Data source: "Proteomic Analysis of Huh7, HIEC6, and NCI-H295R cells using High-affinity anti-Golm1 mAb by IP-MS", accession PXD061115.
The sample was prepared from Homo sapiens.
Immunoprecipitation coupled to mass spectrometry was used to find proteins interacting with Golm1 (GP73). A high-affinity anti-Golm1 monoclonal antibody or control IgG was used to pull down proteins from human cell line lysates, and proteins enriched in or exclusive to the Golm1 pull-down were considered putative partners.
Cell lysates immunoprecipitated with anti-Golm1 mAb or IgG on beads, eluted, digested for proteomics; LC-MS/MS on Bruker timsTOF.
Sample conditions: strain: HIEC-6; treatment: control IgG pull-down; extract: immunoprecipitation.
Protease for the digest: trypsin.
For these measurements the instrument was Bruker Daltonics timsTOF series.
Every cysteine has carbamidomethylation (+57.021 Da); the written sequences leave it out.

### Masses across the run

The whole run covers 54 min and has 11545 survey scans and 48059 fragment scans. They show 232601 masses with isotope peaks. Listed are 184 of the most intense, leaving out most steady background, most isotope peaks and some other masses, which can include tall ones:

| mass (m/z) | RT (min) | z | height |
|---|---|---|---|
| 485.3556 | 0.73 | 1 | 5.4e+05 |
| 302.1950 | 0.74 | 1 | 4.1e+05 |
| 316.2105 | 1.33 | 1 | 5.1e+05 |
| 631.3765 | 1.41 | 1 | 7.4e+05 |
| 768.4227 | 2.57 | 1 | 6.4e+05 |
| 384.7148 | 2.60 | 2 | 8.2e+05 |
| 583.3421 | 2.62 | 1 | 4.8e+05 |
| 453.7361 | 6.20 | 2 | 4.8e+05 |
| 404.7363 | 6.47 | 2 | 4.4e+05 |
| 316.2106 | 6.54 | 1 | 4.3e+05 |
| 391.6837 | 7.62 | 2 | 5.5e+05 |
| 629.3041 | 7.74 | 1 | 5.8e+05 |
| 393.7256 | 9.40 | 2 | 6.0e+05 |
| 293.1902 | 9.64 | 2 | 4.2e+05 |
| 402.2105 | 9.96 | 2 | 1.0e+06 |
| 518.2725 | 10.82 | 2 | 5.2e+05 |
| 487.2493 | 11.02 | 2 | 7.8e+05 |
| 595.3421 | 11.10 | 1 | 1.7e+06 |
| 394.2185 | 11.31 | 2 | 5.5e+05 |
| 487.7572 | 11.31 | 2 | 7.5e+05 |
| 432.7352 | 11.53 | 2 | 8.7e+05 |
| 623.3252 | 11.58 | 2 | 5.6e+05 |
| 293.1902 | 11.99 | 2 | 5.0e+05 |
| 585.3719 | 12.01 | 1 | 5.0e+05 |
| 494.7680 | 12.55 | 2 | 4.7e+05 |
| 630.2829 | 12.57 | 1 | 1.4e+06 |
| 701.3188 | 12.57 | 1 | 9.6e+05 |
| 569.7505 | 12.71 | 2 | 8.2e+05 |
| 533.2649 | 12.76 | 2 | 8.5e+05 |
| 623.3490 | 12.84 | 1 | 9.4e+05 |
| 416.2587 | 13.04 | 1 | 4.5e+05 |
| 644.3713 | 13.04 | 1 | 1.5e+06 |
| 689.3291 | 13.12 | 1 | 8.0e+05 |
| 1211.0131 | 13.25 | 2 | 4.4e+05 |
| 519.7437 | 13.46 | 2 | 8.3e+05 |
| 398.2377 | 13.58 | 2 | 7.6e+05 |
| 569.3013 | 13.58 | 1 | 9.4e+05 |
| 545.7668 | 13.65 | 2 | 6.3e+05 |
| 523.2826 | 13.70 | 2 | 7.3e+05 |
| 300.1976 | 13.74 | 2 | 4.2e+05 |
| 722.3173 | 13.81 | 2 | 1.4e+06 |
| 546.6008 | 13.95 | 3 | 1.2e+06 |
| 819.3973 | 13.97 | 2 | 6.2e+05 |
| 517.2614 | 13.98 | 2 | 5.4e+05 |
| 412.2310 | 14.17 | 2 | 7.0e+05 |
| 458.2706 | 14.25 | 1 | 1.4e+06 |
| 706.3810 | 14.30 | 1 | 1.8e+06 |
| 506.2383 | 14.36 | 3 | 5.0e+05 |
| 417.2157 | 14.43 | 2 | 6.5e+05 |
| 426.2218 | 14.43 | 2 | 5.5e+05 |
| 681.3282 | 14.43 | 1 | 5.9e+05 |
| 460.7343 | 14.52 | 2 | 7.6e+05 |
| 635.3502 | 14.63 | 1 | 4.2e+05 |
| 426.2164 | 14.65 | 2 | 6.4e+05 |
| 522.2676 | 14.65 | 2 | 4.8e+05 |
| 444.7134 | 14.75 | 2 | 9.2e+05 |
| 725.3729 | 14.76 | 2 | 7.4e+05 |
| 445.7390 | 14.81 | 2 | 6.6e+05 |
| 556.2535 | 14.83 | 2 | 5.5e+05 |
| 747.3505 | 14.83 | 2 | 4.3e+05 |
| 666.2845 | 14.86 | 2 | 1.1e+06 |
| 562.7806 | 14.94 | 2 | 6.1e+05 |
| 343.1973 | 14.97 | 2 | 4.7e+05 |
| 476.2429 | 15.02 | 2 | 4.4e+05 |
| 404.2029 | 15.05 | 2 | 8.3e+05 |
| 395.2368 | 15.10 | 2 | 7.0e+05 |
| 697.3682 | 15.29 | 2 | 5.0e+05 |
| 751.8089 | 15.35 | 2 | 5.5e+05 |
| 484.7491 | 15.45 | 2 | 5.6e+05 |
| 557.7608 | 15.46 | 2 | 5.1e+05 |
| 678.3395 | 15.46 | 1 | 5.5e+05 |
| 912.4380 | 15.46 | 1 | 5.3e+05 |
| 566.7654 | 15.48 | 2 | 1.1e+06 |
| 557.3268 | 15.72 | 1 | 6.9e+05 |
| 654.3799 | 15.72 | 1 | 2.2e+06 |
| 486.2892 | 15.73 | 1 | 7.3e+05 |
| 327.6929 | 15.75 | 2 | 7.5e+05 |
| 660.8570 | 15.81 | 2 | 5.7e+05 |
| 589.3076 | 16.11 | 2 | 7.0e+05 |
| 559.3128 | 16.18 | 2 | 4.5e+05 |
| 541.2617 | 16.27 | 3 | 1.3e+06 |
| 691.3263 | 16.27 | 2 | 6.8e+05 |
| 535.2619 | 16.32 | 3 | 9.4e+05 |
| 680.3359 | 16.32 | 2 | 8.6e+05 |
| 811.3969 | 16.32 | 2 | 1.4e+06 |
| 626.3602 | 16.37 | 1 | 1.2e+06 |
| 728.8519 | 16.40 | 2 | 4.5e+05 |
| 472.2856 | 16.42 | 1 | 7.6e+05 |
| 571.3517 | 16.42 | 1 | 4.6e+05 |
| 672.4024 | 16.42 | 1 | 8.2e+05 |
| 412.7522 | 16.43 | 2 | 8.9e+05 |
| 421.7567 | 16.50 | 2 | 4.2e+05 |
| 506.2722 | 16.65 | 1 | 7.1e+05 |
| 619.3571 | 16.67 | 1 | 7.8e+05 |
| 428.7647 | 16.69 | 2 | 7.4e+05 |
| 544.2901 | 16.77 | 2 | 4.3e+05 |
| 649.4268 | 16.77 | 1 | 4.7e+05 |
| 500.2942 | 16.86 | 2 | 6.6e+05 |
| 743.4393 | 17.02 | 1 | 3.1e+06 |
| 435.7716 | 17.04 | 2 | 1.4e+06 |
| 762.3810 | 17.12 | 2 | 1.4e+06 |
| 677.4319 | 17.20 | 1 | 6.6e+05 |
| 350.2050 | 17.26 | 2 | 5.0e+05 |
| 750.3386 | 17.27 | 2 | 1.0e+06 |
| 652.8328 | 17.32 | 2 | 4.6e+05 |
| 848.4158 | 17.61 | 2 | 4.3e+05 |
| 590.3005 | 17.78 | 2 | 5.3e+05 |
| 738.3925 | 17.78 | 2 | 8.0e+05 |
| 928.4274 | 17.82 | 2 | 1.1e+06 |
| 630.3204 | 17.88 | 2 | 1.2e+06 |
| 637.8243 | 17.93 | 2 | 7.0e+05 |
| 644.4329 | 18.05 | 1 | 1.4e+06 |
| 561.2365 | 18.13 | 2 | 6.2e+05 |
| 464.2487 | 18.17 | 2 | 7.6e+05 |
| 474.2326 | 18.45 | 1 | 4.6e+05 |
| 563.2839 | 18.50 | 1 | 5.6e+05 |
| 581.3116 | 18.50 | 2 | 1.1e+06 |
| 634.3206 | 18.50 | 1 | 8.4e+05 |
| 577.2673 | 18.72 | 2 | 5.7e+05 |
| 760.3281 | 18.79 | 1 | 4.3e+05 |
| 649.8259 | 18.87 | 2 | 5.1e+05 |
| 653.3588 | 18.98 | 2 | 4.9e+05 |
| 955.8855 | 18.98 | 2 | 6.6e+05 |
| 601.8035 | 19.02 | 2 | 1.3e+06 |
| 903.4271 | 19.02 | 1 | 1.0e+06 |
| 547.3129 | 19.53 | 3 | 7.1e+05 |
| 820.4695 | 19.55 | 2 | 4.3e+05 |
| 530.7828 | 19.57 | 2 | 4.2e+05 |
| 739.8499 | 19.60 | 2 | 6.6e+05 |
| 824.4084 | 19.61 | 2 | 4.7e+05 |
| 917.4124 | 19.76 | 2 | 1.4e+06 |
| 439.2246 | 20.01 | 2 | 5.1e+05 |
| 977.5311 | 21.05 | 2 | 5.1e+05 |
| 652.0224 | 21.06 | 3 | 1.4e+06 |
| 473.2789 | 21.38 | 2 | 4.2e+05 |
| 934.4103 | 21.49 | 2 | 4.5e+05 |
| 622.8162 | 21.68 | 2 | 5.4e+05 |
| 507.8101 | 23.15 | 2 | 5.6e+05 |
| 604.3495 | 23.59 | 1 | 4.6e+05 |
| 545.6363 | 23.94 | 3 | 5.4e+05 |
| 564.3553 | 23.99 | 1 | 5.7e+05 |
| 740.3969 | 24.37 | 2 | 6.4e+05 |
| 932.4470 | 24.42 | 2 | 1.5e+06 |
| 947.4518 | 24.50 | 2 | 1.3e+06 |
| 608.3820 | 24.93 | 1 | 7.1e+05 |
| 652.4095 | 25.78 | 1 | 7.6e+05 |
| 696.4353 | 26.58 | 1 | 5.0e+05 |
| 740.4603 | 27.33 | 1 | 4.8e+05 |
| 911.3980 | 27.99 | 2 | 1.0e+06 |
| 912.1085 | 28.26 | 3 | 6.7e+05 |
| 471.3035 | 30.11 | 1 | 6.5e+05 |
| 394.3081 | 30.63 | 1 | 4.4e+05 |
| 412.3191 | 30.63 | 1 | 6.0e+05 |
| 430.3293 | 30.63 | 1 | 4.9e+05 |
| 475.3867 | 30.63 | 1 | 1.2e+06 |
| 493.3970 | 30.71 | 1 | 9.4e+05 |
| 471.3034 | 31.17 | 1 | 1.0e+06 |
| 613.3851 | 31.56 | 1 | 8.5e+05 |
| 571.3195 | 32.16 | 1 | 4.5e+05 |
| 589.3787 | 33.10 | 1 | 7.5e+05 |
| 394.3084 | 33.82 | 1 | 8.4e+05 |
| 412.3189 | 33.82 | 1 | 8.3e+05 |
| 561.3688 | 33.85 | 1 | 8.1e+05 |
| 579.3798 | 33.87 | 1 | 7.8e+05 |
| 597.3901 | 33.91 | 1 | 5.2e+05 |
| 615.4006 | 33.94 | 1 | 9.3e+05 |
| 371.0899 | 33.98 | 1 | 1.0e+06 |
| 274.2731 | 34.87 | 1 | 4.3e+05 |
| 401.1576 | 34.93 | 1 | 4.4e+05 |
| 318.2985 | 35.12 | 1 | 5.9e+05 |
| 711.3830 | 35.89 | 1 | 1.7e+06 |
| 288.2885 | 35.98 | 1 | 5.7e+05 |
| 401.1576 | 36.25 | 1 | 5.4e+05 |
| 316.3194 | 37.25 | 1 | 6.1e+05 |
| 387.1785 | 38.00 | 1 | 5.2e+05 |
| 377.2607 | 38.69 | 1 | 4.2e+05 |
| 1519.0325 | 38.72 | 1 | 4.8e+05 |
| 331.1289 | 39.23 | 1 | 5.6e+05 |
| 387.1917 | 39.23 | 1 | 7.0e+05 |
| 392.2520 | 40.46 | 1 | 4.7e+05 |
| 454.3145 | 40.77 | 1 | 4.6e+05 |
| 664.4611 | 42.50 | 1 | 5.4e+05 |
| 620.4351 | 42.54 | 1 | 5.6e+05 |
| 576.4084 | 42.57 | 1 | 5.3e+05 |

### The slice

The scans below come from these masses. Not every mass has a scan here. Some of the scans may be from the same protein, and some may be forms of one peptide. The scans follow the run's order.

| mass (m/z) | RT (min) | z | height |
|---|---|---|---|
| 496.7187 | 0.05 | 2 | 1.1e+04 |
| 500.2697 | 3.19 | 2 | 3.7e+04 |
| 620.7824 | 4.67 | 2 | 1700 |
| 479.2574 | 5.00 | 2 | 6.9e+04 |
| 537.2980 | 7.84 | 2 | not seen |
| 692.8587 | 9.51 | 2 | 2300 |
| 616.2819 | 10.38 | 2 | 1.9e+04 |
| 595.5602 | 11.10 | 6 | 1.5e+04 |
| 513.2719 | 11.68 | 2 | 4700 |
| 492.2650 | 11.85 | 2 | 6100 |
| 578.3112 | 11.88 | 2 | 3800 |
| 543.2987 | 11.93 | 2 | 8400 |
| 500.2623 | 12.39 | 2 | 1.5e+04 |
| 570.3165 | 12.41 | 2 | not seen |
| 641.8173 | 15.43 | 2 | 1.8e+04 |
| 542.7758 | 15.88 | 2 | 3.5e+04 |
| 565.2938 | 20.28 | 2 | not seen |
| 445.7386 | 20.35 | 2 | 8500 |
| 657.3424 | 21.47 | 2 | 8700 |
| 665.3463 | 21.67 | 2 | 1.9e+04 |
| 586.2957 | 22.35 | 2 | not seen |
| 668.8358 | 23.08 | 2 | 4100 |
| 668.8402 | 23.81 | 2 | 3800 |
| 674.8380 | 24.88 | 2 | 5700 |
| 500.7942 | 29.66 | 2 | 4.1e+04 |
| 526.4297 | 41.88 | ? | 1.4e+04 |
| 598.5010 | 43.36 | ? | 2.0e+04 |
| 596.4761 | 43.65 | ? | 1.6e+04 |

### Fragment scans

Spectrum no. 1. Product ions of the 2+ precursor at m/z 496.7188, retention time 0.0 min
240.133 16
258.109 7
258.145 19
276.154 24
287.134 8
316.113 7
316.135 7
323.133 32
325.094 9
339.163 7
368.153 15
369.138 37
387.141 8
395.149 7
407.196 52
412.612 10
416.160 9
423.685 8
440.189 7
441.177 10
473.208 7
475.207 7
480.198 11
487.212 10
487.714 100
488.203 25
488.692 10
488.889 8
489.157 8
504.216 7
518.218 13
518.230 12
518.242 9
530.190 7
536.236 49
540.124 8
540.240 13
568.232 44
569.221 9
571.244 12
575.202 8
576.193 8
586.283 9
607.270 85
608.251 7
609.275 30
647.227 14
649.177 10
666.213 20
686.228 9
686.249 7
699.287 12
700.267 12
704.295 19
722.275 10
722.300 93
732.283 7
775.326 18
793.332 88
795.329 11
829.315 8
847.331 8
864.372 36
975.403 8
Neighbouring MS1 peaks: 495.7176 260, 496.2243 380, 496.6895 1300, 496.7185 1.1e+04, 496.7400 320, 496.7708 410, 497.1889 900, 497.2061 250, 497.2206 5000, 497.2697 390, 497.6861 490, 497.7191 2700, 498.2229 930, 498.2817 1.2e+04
Best match: QAADAEMEK
ID confidence: 0.99
Fragment assignments:
258.109 → internal-AAD
258.145 → y2-H2O
276.154 → y2
316.113 → internal-DAE
368.153 → b4-H2O
369.138 → b4-NH3
407.196 → y3
423.685 → y8-H2O++
487.714 → prec-H2O++
488.203 → prec-NH3++
518.230 → y4-H2O
536.236 → y4
568.232 → b6-H2O
569.221 → b6-NH3
607.270 → y5
704.295 → y6-H2O
722.300 → y6
775.326 → y7-H2O
793.332 → y7
864.372 → y8

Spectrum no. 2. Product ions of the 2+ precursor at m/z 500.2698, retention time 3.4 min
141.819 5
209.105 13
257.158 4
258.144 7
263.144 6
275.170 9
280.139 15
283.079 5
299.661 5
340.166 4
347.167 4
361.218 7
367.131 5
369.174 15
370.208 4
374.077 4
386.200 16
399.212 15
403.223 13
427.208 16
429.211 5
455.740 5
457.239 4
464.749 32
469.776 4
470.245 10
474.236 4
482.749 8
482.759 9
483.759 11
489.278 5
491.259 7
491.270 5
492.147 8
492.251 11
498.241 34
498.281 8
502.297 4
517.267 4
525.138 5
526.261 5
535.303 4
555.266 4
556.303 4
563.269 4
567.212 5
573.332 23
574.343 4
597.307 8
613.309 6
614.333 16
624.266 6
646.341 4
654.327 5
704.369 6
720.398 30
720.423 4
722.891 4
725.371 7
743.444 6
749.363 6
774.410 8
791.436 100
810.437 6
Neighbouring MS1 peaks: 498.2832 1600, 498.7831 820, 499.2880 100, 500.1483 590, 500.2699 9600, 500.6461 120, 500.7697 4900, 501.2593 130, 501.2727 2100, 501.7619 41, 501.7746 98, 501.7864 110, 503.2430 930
Best match: AHAFAVQQK
ID confidence: 0.99
Fragment assignments:
209.105 → b2
257.158 → y2-H2O
258.144 → y2-NH3
275.170 → y2
280.139 → b3
386.200 → y3-NH3
399.212 → a4
403.223 → y3
427.208 → b4
464.749 → y8++
470.245 → a5
491.270 → prec-H2O++
498.241 → b5
502.297 → y4
556.303 → y5-NH3
573.332 → y5
597.307 → b6
720.398 → y6
725.371 → b7
774.410 → y7-NH3
791.436 → y7

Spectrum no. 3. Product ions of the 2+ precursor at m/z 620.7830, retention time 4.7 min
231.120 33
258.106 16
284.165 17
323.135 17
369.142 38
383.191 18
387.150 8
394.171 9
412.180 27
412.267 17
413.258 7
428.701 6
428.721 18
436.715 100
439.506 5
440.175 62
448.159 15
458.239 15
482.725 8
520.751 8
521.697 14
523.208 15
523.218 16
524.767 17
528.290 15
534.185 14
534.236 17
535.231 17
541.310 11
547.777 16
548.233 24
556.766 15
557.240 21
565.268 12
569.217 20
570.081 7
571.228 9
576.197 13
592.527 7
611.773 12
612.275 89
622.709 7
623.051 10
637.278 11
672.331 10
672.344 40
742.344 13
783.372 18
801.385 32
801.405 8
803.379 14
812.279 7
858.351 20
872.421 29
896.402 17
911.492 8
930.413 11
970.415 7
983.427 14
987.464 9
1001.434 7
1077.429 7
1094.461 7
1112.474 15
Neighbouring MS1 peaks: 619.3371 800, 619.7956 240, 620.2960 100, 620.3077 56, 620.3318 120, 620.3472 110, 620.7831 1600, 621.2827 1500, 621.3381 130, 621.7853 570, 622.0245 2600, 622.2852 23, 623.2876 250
Best match: (-17.03)-QAADAEMEKHK
ID confidence: 0.99
Fragment assignments:
258.106 → internal-AAD
369.142 → b4
387.150 → internal-ADAE
412.180 → a5
412.267 → y3
436.715 → y7++
440.175 → b5
520.751 → y9-H2O++
541.310 → y4
556.766 → y10-NH3++
565.268 → y10++
569.217 → b6
611.773 → prec-H2O++
612.275 → prec-NH3++
672.344 → y5
783.372 → y6-H2O
801.385 → y6
812.279 → b8-NH3
872.421 → y7
970.415 → y8-NH3
987.464 → y8
1077.429 → b10-NH3
1094.461 → b10

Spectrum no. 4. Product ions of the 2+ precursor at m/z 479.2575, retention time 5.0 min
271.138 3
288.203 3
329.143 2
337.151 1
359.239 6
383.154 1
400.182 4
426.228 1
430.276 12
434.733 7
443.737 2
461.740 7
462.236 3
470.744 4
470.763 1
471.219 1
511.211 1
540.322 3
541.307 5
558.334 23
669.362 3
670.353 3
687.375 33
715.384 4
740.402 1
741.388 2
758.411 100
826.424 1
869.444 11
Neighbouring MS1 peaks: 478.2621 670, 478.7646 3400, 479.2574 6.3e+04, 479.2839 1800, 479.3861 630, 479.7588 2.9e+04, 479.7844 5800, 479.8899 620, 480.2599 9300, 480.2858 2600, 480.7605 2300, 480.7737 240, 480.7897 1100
Best match: AQAEQAALR
ID confidence: 0.99
Fragment assignments:
271.138 → b3
288.203 → y2
329.143 → internal-QAE
359.239 → y3
383.154 → b4-NH3
400.182 → b4
430.276 → y4
434.733 → y8-H2O++
443.737 → y8++
470.744 → prec-NH3++
511.211 → b5-NH3
541.307 → y5-NH3
558.334 → y5
669.362 → y6-H2O
670.353 → y6-NH3
687.375 → y6
740.402 → y7-H2O
741.388 → y7-NH3
758.411 → y7
869.444 → y8-NH3

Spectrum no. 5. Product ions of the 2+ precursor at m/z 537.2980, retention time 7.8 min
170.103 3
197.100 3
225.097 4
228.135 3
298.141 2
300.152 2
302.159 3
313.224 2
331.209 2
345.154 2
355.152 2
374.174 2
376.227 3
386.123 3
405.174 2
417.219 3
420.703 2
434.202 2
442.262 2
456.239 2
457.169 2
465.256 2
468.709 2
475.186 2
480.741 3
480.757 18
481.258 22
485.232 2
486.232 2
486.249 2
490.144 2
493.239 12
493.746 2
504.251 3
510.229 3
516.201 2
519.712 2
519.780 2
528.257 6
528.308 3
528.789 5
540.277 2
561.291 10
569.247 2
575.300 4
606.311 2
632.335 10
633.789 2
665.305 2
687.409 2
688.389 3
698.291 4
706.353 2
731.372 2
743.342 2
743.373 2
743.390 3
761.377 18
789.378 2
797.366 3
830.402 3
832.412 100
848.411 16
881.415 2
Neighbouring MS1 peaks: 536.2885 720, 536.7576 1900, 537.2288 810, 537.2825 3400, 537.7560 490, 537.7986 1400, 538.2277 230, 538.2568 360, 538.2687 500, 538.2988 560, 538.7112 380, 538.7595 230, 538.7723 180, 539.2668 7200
Best match: LKAEATEAAR(+14.02)
ID confidence: 0.80
Close rivals: LKAEATE(+14.02)AAR, probability 0.05
The fragments leave the site open.
Fragment assignments for the leading candidate:
313.224 → b3
331.209 → y3
442.262 → b4
480.757 → y9++
481.258 → y9++ iso1
528.789 → prec-NH3++
561.291 → y5
632.335 → y6
743.373 → y7-H2O
743.390 → b7
761.377 → y7
832.412 → y8

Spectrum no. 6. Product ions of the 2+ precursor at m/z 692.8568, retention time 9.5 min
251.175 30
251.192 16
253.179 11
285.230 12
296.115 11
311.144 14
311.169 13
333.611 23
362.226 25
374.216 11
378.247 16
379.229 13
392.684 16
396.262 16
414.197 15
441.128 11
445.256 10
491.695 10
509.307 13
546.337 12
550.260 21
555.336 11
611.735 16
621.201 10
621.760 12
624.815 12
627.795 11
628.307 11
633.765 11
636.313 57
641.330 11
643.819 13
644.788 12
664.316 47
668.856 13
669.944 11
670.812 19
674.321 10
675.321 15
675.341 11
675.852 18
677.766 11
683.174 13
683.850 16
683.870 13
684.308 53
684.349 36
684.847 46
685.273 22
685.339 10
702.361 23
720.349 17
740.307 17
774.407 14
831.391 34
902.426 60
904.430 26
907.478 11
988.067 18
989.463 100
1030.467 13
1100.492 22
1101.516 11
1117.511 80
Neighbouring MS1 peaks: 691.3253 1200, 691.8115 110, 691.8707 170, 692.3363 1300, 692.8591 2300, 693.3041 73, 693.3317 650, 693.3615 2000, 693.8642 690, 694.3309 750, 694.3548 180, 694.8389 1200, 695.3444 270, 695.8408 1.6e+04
Best match: (+26.02)-LKQSAEEQAQAR
ID confidence: 0.85
Fragment assignments:
251.175 → b2-NH3
374.216 → y3
378.247 → b3-H2O
379.229 → b3-NH3
396.262 → b3
445.256 → y4
550.260 → y10-H2O++
683.850 → prec-H2O++
684.349 → prec-NH3++
684.847 → prec-NH3++ iso1
685.339 → y6-NH3
702.361 → y6
831.391 → y7
902.426 → y8
989.463 → y9
1100.492 → y10-NH3
1117.511 → y10

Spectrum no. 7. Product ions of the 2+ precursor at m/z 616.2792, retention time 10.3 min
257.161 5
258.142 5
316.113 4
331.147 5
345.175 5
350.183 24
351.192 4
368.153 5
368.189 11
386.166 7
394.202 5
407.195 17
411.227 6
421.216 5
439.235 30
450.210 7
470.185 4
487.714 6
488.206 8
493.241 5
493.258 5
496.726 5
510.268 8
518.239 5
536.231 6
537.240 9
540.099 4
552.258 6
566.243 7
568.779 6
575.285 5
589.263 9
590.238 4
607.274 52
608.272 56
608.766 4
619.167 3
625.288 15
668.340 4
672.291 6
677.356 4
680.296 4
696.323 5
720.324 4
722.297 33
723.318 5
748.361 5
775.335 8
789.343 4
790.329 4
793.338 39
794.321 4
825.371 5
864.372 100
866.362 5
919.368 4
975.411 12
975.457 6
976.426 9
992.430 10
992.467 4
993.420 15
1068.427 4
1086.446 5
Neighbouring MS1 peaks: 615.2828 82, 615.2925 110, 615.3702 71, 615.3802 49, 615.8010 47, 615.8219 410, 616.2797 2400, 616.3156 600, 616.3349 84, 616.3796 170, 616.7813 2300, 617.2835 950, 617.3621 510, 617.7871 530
Compared with scan 1, the neutral mass is about 239.12 Da heavier. Recurring here: scan 1's y3, y4, y5, y6, y7 and y8.
Best match: (-17.03)-QKQAADAEMEK
ID confidence: 0.99
Fragment assignments:
257.161 → internal-KQ
258.142 → y2-H2O
316.113 → internal-DAE
350.183 → b3-H2O
368.189 → b3
386.166 → internal-QAAD
407.195 → y3
421.216 → b4-H2O
439.235 → b4
487.714 → y9-H2O++
488.206 → y9-NH3++
493.241 → b5-NH3
496.726 → y9++
510.268 → b5
536.231 → y4
552.258 → y10-NH3++
589.263 → y5-H2O
590.238 → y5-NH3
607.274 → y5
608.272 → b6-NH3
625.288 → b6
696.323 → b7
722.297 → y6
775.335 → y7-H2O
793.338 → y7
825.371 → b8
864.372 → y8
975.411 → y9-NH3
992.430 → y9
1068.427 → b10-NH3

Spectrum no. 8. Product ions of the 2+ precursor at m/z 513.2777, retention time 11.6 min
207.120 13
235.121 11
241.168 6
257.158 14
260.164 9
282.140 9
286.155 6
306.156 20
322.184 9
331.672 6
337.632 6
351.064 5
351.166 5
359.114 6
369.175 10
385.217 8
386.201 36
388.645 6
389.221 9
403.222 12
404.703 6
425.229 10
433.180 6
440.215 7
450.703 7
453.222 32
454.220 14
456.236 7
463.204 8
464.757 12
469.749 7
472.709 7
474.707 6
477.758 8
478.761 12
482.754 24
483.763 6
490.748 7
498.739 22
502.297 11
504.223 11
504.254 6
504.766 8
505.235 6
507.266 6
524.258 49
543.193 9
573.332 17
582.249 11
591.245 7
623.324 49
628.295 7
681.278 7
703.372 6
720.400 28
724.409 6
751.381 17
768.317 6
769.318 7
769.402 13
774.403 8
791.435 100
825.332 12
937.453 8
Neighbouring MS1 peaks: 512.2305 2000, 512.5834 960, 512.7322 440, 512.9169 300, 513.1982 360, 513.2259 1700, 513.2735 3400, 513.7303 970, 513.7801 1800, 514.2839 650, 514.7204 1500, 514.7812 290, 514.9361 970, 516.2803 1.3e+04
Against scan 2, the neutral mass is about 26.02 Da heavier. Shared peaks include scan 2's y3, y4, y5, y6, y7 and y8++. Moved by the same mass: scan 2's b2 to 235.121, b3 to 306.156, b4 to 453.222, b5 to 524.258, b6 to 623.324.
Best match: (+26.02)-AHAFAVQQK
ID confidence: 0.90
Fragment assignments:
207.120 → a2
235.121 → b2
257.158 → y2-H2O
306.156 → b3
385.217 → y3-H2O
386.201 → y3-NH3
403.222 → y3
425.229 → a4
453.222 → b4
456.236 → y8-NH3++
464.757 → y8++
502.297 → y4
504.766 → prec-NH3++
524.258 → b5
573.332 → y5
623.324 → b6
703.372 → y6-NH3
720.400 → y6
751.381 → b7
774.403 → y7-NH3
791.435 → y7

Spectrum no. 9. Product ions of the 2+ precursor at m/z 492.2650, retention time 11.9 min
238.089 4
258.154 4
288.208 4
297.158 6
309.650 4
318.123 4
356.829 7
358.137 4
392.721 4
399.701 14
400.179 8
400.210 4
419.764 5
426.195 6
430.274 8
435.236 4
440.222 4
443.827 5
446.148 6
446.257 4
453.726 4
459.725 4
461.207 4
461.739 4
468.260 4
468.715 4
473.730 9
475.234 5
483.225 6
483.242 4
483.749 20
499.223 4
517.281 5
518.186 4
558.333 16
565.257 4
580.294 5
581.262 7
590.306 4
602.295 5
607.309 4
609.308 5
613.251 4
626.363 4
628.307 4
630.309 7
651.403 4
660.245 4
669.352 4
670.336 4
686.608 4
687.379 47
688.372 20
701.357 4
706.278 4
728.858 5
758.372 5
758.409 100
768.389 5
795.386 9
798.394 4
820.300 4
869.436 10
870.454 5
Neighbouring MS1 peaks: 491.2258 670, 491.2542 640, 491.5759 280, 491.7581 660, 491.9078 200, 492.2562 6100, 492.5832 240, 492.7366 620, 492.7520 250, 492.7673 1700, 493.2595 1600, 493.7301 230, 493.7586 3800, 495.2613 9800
Against scan 4, this peptide measures about 26.01 Da heavier. Recurring here: scan 4's y2, y4, y5, y6 and y7. Moved by the same mass: scan 4's b3 to 297.158, b4 to 426.195.
Best match: (+26.02)-AQAEQAALR
ID confidence: 0.90
Fragment assignments:
288.208 → y2
297.158 → b3
400.179 → internal-AEQA
426.195 → b4
430.274 → y4
483.749 → prec-NH3++
558.333 → y5
669.352 → y6-H2O
670.336 → y6-NH3
687.379 → y6
758.409 → y7
869.436 → y8-NH3

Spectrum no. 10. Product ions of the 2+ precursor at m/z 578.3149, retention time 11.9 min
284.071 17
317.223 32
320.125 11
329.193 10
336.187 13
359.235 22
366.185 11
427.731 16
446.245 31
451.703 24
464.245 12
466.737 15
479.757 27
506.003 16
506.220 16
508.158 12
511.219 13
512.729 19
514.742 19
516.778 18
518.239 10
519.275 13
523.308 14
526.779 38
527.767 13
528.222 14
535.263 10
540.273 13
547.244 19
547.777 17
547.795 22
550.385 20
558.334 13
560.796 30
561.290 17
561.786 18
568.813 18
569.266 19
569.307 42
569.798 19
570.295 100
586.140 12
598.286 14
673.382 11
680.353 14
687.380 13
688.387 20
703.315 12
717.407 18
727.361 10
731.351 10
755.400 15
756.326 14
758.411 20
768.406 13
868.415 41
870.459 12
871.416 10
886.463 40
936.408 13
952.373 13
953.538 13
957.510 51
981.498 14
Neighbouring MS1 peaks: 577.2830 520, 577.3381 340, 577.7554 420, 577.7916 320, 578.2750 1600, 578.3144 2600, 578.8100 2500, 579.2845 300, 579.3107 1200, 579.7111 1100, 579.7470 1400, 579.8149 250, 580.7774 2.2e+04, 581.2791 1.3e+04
Against scan 4, this peptide measures about 198.11 Da heavier. The peaks in common include scan 4's y3, y5 and y7. Shifted by that mass: scan 4's b4 to 598.286 (b5 here).
Best match: (+42.01)-RAQAEQAALR
ID confidence: 0.85
Fragment assignments:
359.235 → y3
558.334 → y5
569.307 → prec-H2O++
569.798 → prec-NH3++
570.295 → a5
598.286 → b5
758.411 → y7
868.415 → b8
886.463 → y8
957.510 → y9
981.498 → b9

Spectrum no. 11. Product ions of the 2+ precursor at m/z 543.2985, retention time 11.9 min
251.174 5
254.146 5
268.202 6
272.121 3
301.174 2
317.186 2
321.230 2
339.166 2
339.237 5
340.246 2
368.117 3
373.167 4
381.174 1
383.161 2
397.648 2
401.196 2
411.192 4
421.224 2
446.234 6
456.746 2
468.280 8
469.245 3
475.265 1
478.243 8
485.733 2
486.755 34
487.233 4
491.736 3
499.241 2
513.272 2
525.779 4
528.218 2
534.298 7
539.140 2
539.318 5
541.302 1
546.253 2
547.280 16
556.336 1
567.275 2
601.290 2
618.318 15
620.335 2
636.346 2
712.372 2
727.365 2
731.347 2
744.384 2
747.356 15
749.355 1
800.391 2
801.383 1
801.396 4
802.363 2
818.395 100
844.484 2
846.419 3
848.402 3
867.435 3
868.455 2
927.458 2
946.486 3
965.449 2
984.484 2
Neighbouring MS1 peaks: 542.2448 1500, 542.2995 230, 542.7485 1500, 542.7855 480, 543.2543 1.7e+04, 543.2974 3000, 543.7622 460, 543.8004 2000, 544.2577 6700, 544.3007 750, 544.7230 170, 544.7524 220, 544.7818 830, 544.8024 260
Best match: (+26.02)-LKAEATEAAR
ID confidence: 0.60
Fragment assignments:
251.174 → b2-NH3
268.202 → b2
272.121 → internal-AEA
317.186 → y3
321.230 → b3-H2O
339.237 → b3
373.167 → internal-AEAT
446.234 → y4
468.280 → b4
534.298 → prec-H2O++
539.318 → b5
547.280 → y5
601.290 → y6-NH3
618.318 → y6
747.356 → y7
800.391 → y8-H2O
818.395 → y8
946.486 → y9

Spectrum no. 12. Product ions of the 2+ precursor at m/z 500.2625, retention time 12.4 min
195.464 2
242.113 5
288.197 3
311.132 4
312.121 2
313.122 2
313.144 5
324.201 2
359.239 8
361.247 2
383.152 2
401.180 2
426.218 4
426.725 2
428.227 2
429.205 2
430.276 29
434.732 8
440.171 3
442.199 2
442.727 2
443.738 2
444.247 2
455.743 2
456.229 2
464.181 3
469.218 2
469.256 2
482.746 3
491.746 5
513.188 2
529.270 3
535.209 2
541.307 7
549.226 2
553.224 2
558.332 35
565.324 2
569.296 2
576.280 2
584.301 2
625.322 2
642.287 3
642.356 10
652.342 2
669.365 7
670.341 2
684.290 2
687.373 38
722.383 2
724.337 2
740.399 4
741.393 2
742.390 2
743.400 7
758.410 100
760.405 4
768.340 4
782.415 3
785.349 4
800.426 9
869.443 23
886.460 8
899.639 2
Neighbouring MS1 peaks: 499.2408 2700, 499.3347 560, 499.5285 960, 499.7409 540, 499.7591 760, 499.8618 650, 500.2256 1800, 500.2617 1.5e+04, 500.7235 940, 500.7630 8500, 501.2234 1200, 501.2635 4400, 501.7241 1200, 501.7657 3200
Against scan 4, the neutral mass is about 42.01 Da heavier. Shared peaks include scan 4's y2, y3, y4, y5, y6, y7 and y8++. Moved by the same mass: that scan's b3 to 313.144, b4 to 442.199.
Best match: (+42.01)-AQAEQAALR
ID confidence: 0.85
Fragment assignments:
242.113 → b2
288.197 → y2
313.144 → b3
359.239 → y3
430.276 → y4
434.732 → y8-H2O++
442.199 → b4
443.738 → y8++
491.746 → prec-NH3++
541.307 → y5-NH3
553.224 → b5-NH3
558.332 → y5
669.365 → y6-H2O
670.341 → y6-NH3
687.373 → y6
740.399 → y7-H2O
741.393 → y7-NH3
758.410 → y7
869.443 → y8-NH3
886.460 → y8

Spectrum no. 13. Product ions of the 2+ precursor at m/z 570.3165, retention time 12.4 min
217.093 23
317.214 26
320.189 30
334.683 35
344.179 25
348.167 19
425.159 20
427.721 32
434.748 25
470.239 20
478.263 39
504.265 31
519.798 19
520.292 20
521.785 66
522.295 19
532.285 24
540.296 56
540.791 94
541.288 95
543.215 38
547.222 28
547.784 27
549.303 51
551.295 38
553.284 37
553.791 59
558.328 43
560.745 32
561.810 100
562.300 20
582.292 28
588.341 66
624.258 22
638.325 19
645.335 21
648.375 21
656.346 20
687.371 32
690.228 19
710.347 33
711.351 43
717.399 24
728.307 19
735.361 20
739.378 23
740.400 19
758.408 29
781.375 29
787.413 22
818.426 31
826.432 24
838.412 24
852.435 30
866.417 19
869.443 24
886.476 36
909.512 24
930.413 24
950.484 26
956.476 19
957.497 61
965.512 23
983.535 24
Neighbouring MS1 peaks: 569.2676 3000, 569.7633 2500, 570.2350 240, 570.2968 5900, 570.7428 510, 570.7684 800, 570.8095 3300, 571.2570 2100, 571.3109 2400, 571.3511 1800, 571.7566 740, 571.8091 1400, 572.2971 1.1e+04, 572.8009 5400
Against scan 9, this peptide measures about 156.10 Da heavier. Recurring here: scan 9's y5, y6 and y7. Moved by the same mass: that scan's b4 to 582.292 (b5 here).
Best match: (+26.02)-RAQAEQAALR
ID confidence: 0.85
Fragment assignments:
558.328 → y5
561.810 → prec-NH3++
582.292 → b5
687.371 → y6
710.347 → b6
740.400 → y7-H2O
758.408 → y7
781.375 → b7
852.435 → b8
869.443 → y8-NH3
886.476 → y8
957.497 → y9
965.512 → b9

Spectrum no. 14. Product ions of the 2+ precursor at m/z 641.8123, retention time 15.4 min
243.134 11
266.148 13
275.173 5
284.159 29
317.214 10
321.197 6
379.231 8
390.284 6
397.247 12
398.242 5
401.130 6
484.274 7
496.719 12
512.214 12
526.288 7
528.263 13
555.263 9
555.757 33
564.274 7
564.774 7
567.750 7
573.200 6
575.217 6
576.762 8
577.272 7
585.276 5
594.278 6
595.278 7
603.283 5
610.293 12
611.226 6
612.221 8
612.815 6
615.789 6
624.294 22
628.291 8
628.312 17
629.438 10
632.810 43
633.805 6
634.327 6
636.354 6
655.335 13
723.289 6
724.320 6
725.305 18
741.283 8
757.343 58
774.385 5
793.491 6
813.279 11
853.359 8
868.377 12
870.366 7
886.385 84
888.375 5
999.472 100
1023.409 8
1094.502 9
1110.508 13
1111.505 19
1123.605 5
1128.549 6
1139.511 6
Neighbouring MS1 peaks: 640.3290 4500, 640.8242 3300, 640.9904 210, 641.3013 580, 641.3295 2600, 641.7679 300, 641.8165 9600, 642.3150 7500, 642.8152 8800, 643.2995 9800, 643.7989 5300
Best match: (+42.01)-LQLEETDHQK
ID confidence: 0.90
Fragment assignments:
243.134 → internal-LE
266.148 → b2-H2O
275.173 → y2
284.159 → b2
379.231 → b3-H2O
397.247 → b3
526.288 → b4
555.263 → y9-H2O++
555.757 → y9-NH3++
564.274 → y9++
564.774 → y9++ iso1
610.293 → y5-H2O
628.312 → y5
632.810 → prec-H2O++
655.335 → b5
757.343 → y6
868.377 → y7-H2O
886.385 → y7
999.472 → y8
1110.508 → y9-NH3

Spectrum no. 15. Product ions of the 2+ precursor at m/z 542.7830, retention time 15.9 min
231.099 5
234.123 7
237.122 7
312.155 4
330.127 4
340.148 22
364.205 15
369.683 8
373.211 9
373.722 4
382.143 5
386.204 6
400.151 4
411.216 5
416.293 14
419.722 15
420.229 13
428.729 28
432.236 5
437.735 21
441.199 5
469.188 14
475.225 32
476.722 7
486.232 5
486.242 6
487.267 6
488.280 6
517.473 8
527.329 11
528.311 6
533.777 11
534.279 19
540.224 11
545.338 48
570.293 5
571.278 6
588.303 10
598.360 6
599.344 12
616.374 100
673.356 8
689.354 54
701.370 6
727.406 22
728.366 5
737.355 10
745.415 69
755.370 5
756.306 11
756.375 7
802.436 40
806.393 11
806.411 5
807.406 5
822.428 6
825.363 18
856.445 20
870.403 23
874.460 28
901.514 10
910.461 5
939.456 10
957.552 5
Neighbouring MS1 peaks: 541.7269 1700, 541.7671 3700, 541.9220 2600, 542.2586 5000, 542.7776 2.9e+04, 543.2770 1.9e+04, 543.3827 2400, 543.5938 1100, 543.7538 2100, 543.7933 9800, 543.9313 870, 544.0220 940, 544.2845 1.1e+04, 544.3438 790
Best match: (-17.03)-QVEEAERLK
ID confidence: 0.99
Fragment assignments:
312.155 → a3
330.127 → internal-EEA
340.148 → b3
364.205 → y6-H2O++
373.211 → y6++
416.293 → y3
428.729 → y7-H2O++
437.735 → y7++
441.199 → a4
469.188 → b4
487.267 → y8++
527.329 → y4-H2O
528.311 → y4-NH3
533.777 → prec-H2O++
540.224 → b5
545.338 → y4
598.360 → y5-H2O
599.344 → y5-NH3
616.374 → y5
727.406 → y6-H2O
745.415 → y6
825.363 → b7
856.445 → y7-H2O
874.460 → y7

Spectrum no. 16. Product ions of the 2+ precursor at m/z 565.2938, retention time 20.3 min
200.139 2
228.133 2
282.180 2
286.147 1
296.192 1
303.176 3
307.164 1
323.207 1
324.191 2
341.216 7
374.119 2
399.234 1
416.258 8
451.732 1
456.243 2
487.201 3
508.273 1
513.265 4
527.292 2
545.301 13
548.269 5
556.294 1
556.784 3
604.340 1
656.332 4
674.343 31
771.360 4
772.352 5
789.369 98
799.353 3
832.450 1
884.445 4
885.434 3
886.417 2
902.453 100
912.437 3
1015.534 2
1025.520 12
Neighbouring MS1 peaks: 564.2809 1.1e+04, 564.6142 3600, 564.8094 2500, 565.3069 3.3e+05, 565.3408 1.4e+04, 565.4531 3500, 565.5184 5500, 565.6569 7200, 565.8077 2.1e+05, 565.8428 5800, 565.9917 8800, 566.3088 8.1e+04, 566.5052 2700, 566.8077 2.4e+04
Best match: NLLDEELQR
ID confidence: 0.99
Fragment assignments:
200.139 → a2
228.133 → b2
286.147 → y2-NH3
303.176 → y2
323.207 → b3-H2O
324.191 → b3-NH3
341.216 → b3
374.119 → internal-DEE
399.234 → y3-NH3
416.258 → y3
451.732 → y7++
456.243 → b4
487.201 → internal-LDEE
508.273 → y8++
527.292 → y4-H2O
545.301 → y4
556.784 → prec-NH3++
656.332 → y5-H2O
674.343 → y5
771.360 → y6-H2O
789.369 → y6
884.445 → y7-H2O
885.434 → y7-NH3
902.453 → y7
1015.534 → y8

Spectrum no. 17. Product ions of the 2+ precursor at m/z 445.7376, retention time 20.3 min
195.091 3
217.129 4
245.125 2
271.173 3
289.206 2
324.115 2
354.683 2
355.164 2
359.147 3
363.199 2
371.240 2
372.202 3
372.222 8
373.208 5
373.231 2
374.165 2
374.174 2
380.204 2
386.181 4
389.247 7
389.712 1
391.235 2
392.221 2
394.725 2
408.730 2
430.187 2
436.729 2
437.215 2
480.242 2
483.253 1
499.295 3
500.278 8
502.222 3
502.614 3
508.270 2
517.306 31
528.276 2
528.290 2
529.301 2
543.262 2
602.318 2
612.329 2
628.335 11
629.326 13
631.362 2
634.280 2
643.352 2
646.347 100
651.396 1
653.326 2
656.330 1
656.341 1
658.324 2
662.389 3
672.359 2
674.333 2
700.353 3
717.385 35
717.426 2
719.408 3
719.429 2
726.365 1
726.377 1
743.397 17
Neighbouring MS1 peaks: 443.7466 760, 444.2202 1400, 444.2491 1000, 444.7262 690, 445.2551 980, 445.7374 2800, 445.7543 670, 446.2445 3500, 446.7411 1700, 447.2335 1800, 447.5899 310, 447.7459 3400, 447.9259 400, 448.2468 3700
Best match: (+26.02)-FAEQTLR
ID confidence: 0.85
Fragment assignments:
217.129 → a2
245.125 → b2
271.173 → y2-NH3
371.240 → y3-H2O
372.222 → y3-NH3
374.174 → b3
389.247 → y3
430.187 → internal-AEQT
436.729 → prec-H2O++
499.295 → y4-H2O
500.278 → y4-NH3
502.222 → b4
517.306 → y4
628.335 → y5-H2O
629.326 → y5-NH3
646.347 → y5
700.353 → y6-NH3
717.385 → y6

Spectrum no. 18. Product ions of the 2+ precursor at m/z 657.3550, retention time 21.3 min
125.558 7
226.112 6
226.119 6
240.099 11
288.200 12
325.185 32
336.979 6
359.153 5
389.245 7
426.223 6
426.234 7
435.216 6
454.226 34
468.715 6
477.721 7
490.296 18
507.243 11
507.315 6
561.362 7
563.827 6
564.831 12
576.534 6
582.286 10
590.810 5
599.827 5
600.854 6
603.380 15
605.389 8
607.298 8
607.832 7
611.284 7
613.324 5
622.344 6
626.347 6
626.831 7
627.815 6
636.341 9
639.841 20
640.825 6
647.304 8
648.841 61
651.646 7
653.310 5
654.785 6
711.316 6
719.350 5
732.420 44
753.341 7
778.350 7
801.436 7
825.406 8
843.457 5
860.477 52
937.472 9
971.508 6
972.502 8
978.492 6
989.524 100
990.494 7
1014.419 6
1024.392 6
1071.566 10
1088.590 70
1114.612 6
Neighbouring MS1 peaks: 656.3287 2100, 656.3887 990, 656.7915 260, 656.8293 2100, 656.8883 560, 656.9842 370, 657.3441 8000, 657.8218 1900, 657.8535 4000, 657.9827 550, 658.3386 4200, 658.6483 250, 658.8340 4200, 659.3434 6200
Best match: (+26.02)-AQVEQELTTLR
ID confidence: 0.90
Fragment assignments:
226.119 → b2
288.200 → y2
325.185 → b3
389.245 → y3
426.234 → a4
454.226 → b4
490.296 → y4
582.286 → b5
599.827 → y10-H2O++
603.380 → y5
648.841 → prec-NH3++
732.420 → y6
843.457 → y7-NH3
860.477 → y7
971.508 → y8-H2O
972.502 → y8-NH3
989.524 → y8
1071.566 → y9-NH3
1088.590 → y9

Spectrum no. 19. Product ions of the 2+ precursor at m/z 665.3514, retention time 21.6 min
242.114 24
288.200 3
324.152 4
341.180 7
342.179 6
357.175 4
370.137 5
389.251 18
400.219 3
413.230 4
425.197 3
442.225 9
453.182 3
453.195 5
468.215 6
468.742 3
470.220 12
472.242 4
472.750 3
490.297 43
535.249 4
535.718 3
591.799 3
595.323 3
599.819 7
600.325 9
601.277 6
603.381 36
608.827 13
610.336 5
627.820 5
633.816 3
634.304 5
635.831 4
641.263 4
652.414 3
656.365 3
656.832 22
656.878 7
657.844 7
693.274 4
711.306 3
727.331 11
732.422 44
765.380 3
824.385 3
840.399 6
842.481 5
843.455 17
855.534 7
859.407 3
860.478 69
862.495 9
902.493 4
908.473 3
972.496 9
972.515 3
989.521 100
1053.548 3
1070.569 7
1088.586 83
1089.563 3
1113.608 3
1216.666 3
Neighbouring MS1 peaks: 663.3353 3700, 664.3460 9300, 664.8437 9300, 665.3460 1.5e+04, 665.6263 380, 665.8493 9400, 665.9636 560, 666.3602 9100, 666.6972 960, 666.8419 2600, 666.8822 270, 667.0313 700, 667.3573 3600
Relative to scan 18, the neutral mass is about 15.99 Da heavier. The peaks in common include scan 18's y2, y3, y4, y5, y6, y7, y8 and y9. Moved by the same mass: that scan's b2 to 242.114, b3 to 341.180, b4 to 470.220.
Best match: (+42.01)-AQVEQELTTLR
ID confidence: 0.75
Fragment assignments:
242.114 → b2
288.200 → y2
324.152 → b3-NH3
341.180 → b3
357.175 → internal-QVE
389.251 → y3
442.225 → a4
453.195 → b4-NH3
470.220 → b4
490.297 → y4
599.819 → y10-H2O++
600.325 → y10-NH3++
603.381 → y5
608.827 → y10++
656.832 → prec-NH3++
727.331 → b6
732.422 → y6
840.399 → b7
842.481 → y7-H2O
843.455 → y7-NH3
860.478 → y7
972.496 → y8-NH3
989.521 → y8
1070.569 → y9-H2O
1088.586 → y9
1216.666 → y10

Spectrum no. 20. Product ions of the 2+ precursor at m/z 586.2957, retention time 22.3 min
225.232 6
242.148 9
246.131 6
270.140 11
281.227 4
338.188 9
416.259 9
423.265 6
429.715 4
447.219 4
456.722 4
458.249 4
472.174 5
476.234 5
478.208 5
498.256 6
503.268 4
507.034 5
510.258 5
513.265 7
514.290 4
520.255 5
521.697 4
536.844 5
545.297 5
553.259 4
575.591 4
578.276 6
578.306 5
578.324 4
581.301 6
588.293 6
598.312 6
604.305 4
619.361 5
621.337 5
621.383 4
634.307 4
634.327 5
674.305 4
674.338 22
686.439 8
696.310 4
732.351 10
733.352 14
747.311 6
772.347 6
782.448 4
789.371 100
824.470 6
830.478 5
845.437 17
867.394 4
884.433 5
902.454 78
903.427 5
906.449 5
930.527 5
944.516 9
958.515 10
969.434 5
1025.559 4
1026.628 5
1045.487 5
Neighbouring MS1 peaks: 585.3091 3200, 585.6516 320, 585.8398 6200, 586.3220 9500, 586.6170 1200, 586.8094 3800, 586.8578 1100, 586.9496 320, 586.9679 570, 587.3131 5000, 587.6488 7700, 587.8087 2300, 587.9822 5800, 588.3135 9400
Compared with scan 16, the neutral mass is about 42.00 Da heavier. The peaks in common include scan 16's y3, y4, y5, y6 and y7. Shifted by that mass: that scan's b2 to 270.140, b4 to 498.256.
Best match: (+42.01)-NLLDEELQR
ID confidence: 0.80
Fragment assignments:
242.148 → a2
270.140 → b2
416.259 → y3
498.256 → b4
545.297 → y4
674.338 → y5
772.347 → y6-NH3
789.371 → y6
884.433 → y7-H2O
902.454 → y7

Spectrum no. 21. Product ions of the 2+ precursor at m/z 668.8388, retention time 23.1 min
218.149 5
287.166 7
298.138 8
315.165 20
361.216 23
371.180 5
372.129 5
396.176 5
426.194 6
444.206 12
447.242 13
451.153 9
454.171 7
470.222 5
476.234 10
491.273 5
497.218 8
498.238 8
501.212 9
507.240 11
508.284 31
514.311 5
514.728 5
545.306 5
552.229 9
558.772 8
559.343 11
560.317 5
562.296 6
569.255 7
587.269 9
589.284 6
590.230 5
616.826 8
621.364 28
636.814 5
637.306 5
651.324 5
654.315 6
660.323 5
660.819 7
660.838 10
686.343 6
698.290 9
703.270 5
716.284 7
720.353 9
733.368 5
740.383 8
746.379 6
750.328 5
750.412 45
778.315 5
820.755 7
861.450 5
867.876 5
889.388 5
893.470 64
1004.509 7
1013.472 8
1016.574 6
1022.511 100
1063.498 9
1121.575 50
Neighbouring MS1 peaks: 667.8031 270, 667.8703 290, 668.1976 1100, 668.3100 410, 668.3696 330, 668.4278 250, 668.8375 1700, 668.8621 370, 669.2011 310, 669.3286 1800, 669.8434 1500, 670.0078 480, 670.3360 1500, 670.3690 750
Best match: SQVEE(+14.02)ELFSVR
ID confidence: 0.90
Fragment assignments:
287.166 → a3
298.138 → b3-NH3
315.165 → b3
361.216 → y3
426.194 → b4-H2O
444.206 → b4
447.242 → y7++
508.284 → y4
569.255 → b5-H2O
587.269 → b5
621.364 → y5
660.323 → prec-NH3++
660.819 → prec-NH3++ iso1
698.290 → b6-H2O
750.412 → y6
893.470 → y7
1004.509 → y8-H2O
1022.511 → y8
1063.498 → b9
1121.575 → y9

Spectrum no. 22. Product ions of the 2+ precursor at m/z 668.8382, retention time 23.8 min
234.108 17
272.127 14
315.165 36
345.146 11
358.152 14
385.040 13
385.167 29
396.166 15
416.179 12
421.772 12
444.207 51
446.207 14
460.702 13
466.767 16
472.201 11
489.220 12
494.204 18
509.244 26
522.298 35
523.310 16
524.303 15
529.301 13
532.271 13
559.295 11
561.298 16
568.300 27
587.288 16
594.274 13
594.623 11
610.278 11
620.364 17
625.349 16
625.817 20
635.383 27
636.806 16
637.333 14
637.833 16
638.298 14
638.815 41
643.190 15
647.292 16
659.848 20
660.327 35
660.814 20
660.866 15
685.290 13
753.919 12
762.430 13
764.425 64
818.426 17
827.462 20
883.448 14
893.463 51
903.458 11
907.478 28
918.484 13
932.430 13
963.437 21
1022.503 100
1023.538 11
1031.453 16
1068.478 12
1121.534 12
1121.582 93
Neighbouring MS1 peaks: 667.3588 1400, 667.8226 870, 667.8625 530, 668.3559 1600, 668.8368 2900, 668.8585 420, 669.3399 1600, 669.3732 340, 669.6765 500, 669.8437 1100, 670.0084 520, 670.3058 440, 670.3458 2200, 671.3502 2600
Same precursor as scan 21. A modification may sit on another residue here, which would move the fragments between the two sites. Shared peaks include scan 21's b3, b4, y7, y8 and y9.
Best match: SQVEEELFSVR(+14.02)
ID confidence: 0.85
Fragment assignments:
315.165 → b3
444.207 → b4
522.298 → y4
561.298 → y9++
635.383 → y5
660.327 → prec-NH3++
764.425 → y6
893.463 → y7
1022.503 → y8
1031.453 → b9-H2O
1121.582 → y9

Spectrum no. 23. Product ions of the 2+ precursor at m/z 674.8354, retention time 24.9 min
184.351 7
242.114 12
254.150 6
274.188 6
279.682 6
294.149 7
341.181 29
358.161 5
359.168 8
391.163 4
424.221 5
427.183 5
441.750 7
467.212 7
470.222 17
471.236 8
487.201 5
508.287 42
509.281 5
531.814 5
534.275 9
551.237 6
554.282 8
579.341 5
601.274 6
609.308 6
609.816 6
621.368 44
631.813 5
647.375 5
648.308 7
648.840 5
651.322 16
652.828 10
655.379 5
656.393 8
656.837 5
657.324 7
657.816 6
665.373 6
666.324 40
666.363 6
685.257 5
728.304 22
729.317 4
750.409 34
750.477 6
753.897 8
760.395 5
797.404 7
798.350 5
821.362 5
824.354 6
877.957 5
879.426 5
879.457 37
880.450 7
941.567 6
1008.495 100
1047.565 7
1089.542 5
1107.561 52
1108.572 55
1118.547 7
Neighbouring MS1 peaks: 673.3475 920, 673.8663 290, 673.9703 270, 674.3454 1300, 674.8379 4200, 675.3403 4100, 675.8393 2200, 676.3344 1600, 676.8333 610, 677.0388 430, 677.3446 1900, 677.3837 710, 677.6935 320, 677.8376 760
Compared with scan 21, this peptide measures about 11.99 Da heavier. The peaks in common include scan 21's y4, y5 and y6.
Best match: (+26.02)-SQVEEELFSVR
ID confidence: 0.80
Fragment assignments:
242.114 → b2
274.188 → y2
341.181 → b3
358.161 → internal-VEE
470.222 → b4
487.201 → internal-VEEE
508.287 → y4
554.282 → y9++
609.308 → y10-H2O++
621.368 → y5
666.324 → prec-NH3++
728.304 → b6
750.409 → y6
824.354 → b7-NH3
879.457 → y7
1008.495 → y8
1089.542 → y9-H2O
1107.561 → y9
1108.572 → y9 iso1

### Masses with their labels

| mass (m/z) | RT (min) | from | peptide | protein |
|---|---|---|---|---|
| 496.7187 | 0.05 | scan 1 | QAADAEMEK | PLEC |
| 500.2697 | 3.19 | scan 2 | AHAFAVQQK | PLEC |
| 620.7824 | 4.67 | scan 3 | (-17.03)-QAADAEMEKHK | PLEC |
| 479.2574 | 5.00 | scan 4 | AQAEQAALR | PLEC |
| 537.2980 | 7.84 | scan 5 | LKAEATEAAR(+14.02) (site uncertain) | PLEC |
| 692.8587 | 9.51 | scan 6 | (+26.02)-LKQSAEEQAQAR | PLEC |
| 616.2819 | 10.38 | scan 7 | (-17.03)-QKQAADAEMEK | PLEC |
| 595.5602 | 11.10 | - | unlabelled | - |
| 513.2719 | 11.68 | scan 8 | (+26.02)-AHAFAVQQK | PLEC |
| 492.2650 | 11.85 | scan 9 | (+26.02)-AQAEQAALR | PLEC |
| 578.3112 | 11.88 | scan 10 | (+42.01)-RAQAEQAALR | PLEC |
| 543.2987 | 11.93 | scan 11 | (+26.02)-LKAEATEAAR (uncertain) | PLEC, if the peptide is right |
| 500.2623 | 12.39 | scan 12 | (+42.01)-AQAEQAALR | PLEC |
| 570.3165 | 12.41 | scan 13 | (+26.02)-RAQAEQAALR | PLEC |
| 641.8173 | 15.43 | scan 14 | (+42.01)-LQLEETDHQK | PLEC |
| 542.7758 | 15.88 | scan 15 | (-17.03)-QVEEAERLK | PLEC |
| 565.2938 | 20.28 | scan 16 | NLLDEELQR | PLEC |
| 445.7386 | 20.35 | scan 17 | (+26.02)-FAEQTLR | PLEC |
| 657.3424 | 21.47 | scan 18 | (+26.02)-AQVEQELTTLR | PLEC |
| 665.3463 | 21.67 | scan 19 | (+42.01)-AQVEQELTTLR (uncertain) | PLEC, if the peptide is right |
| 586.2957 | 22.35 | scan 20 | (+42.01)-NLLDEELQR (uncertain) | PLEC, if the peptide is right |
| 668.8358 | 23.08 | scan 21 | SQVEE(+14.02)ELFSVR | PLEC |
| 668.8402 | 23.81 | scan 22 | SQVEEELFSVR(+14.02) | PLEC |
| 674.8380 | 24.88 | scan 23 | (+26.02)-SQVEEELFSVR (uncertain) | PLEC, if the peptide is right |
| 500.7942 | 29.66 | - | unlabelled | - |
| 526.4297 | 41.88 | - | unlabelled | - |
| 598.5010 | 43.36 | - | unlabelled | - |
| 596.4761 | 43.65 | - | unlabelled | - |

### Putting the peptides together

- Scans 1, 2, 3, 4, 5, 6, 7, 8, 9, 10, 12, 13, 14, 15, 16, 17, 18, 21 and 22: 14 peptides of Plectin (PLEC, Q15149). These scans cover residues 2190-2198, 2247-2265, 2286-2308, 2310-2316, 2319-2358 and 2361-2371 of its 4684 residues. Scans 11, 19, 20 and 23 may belong here too.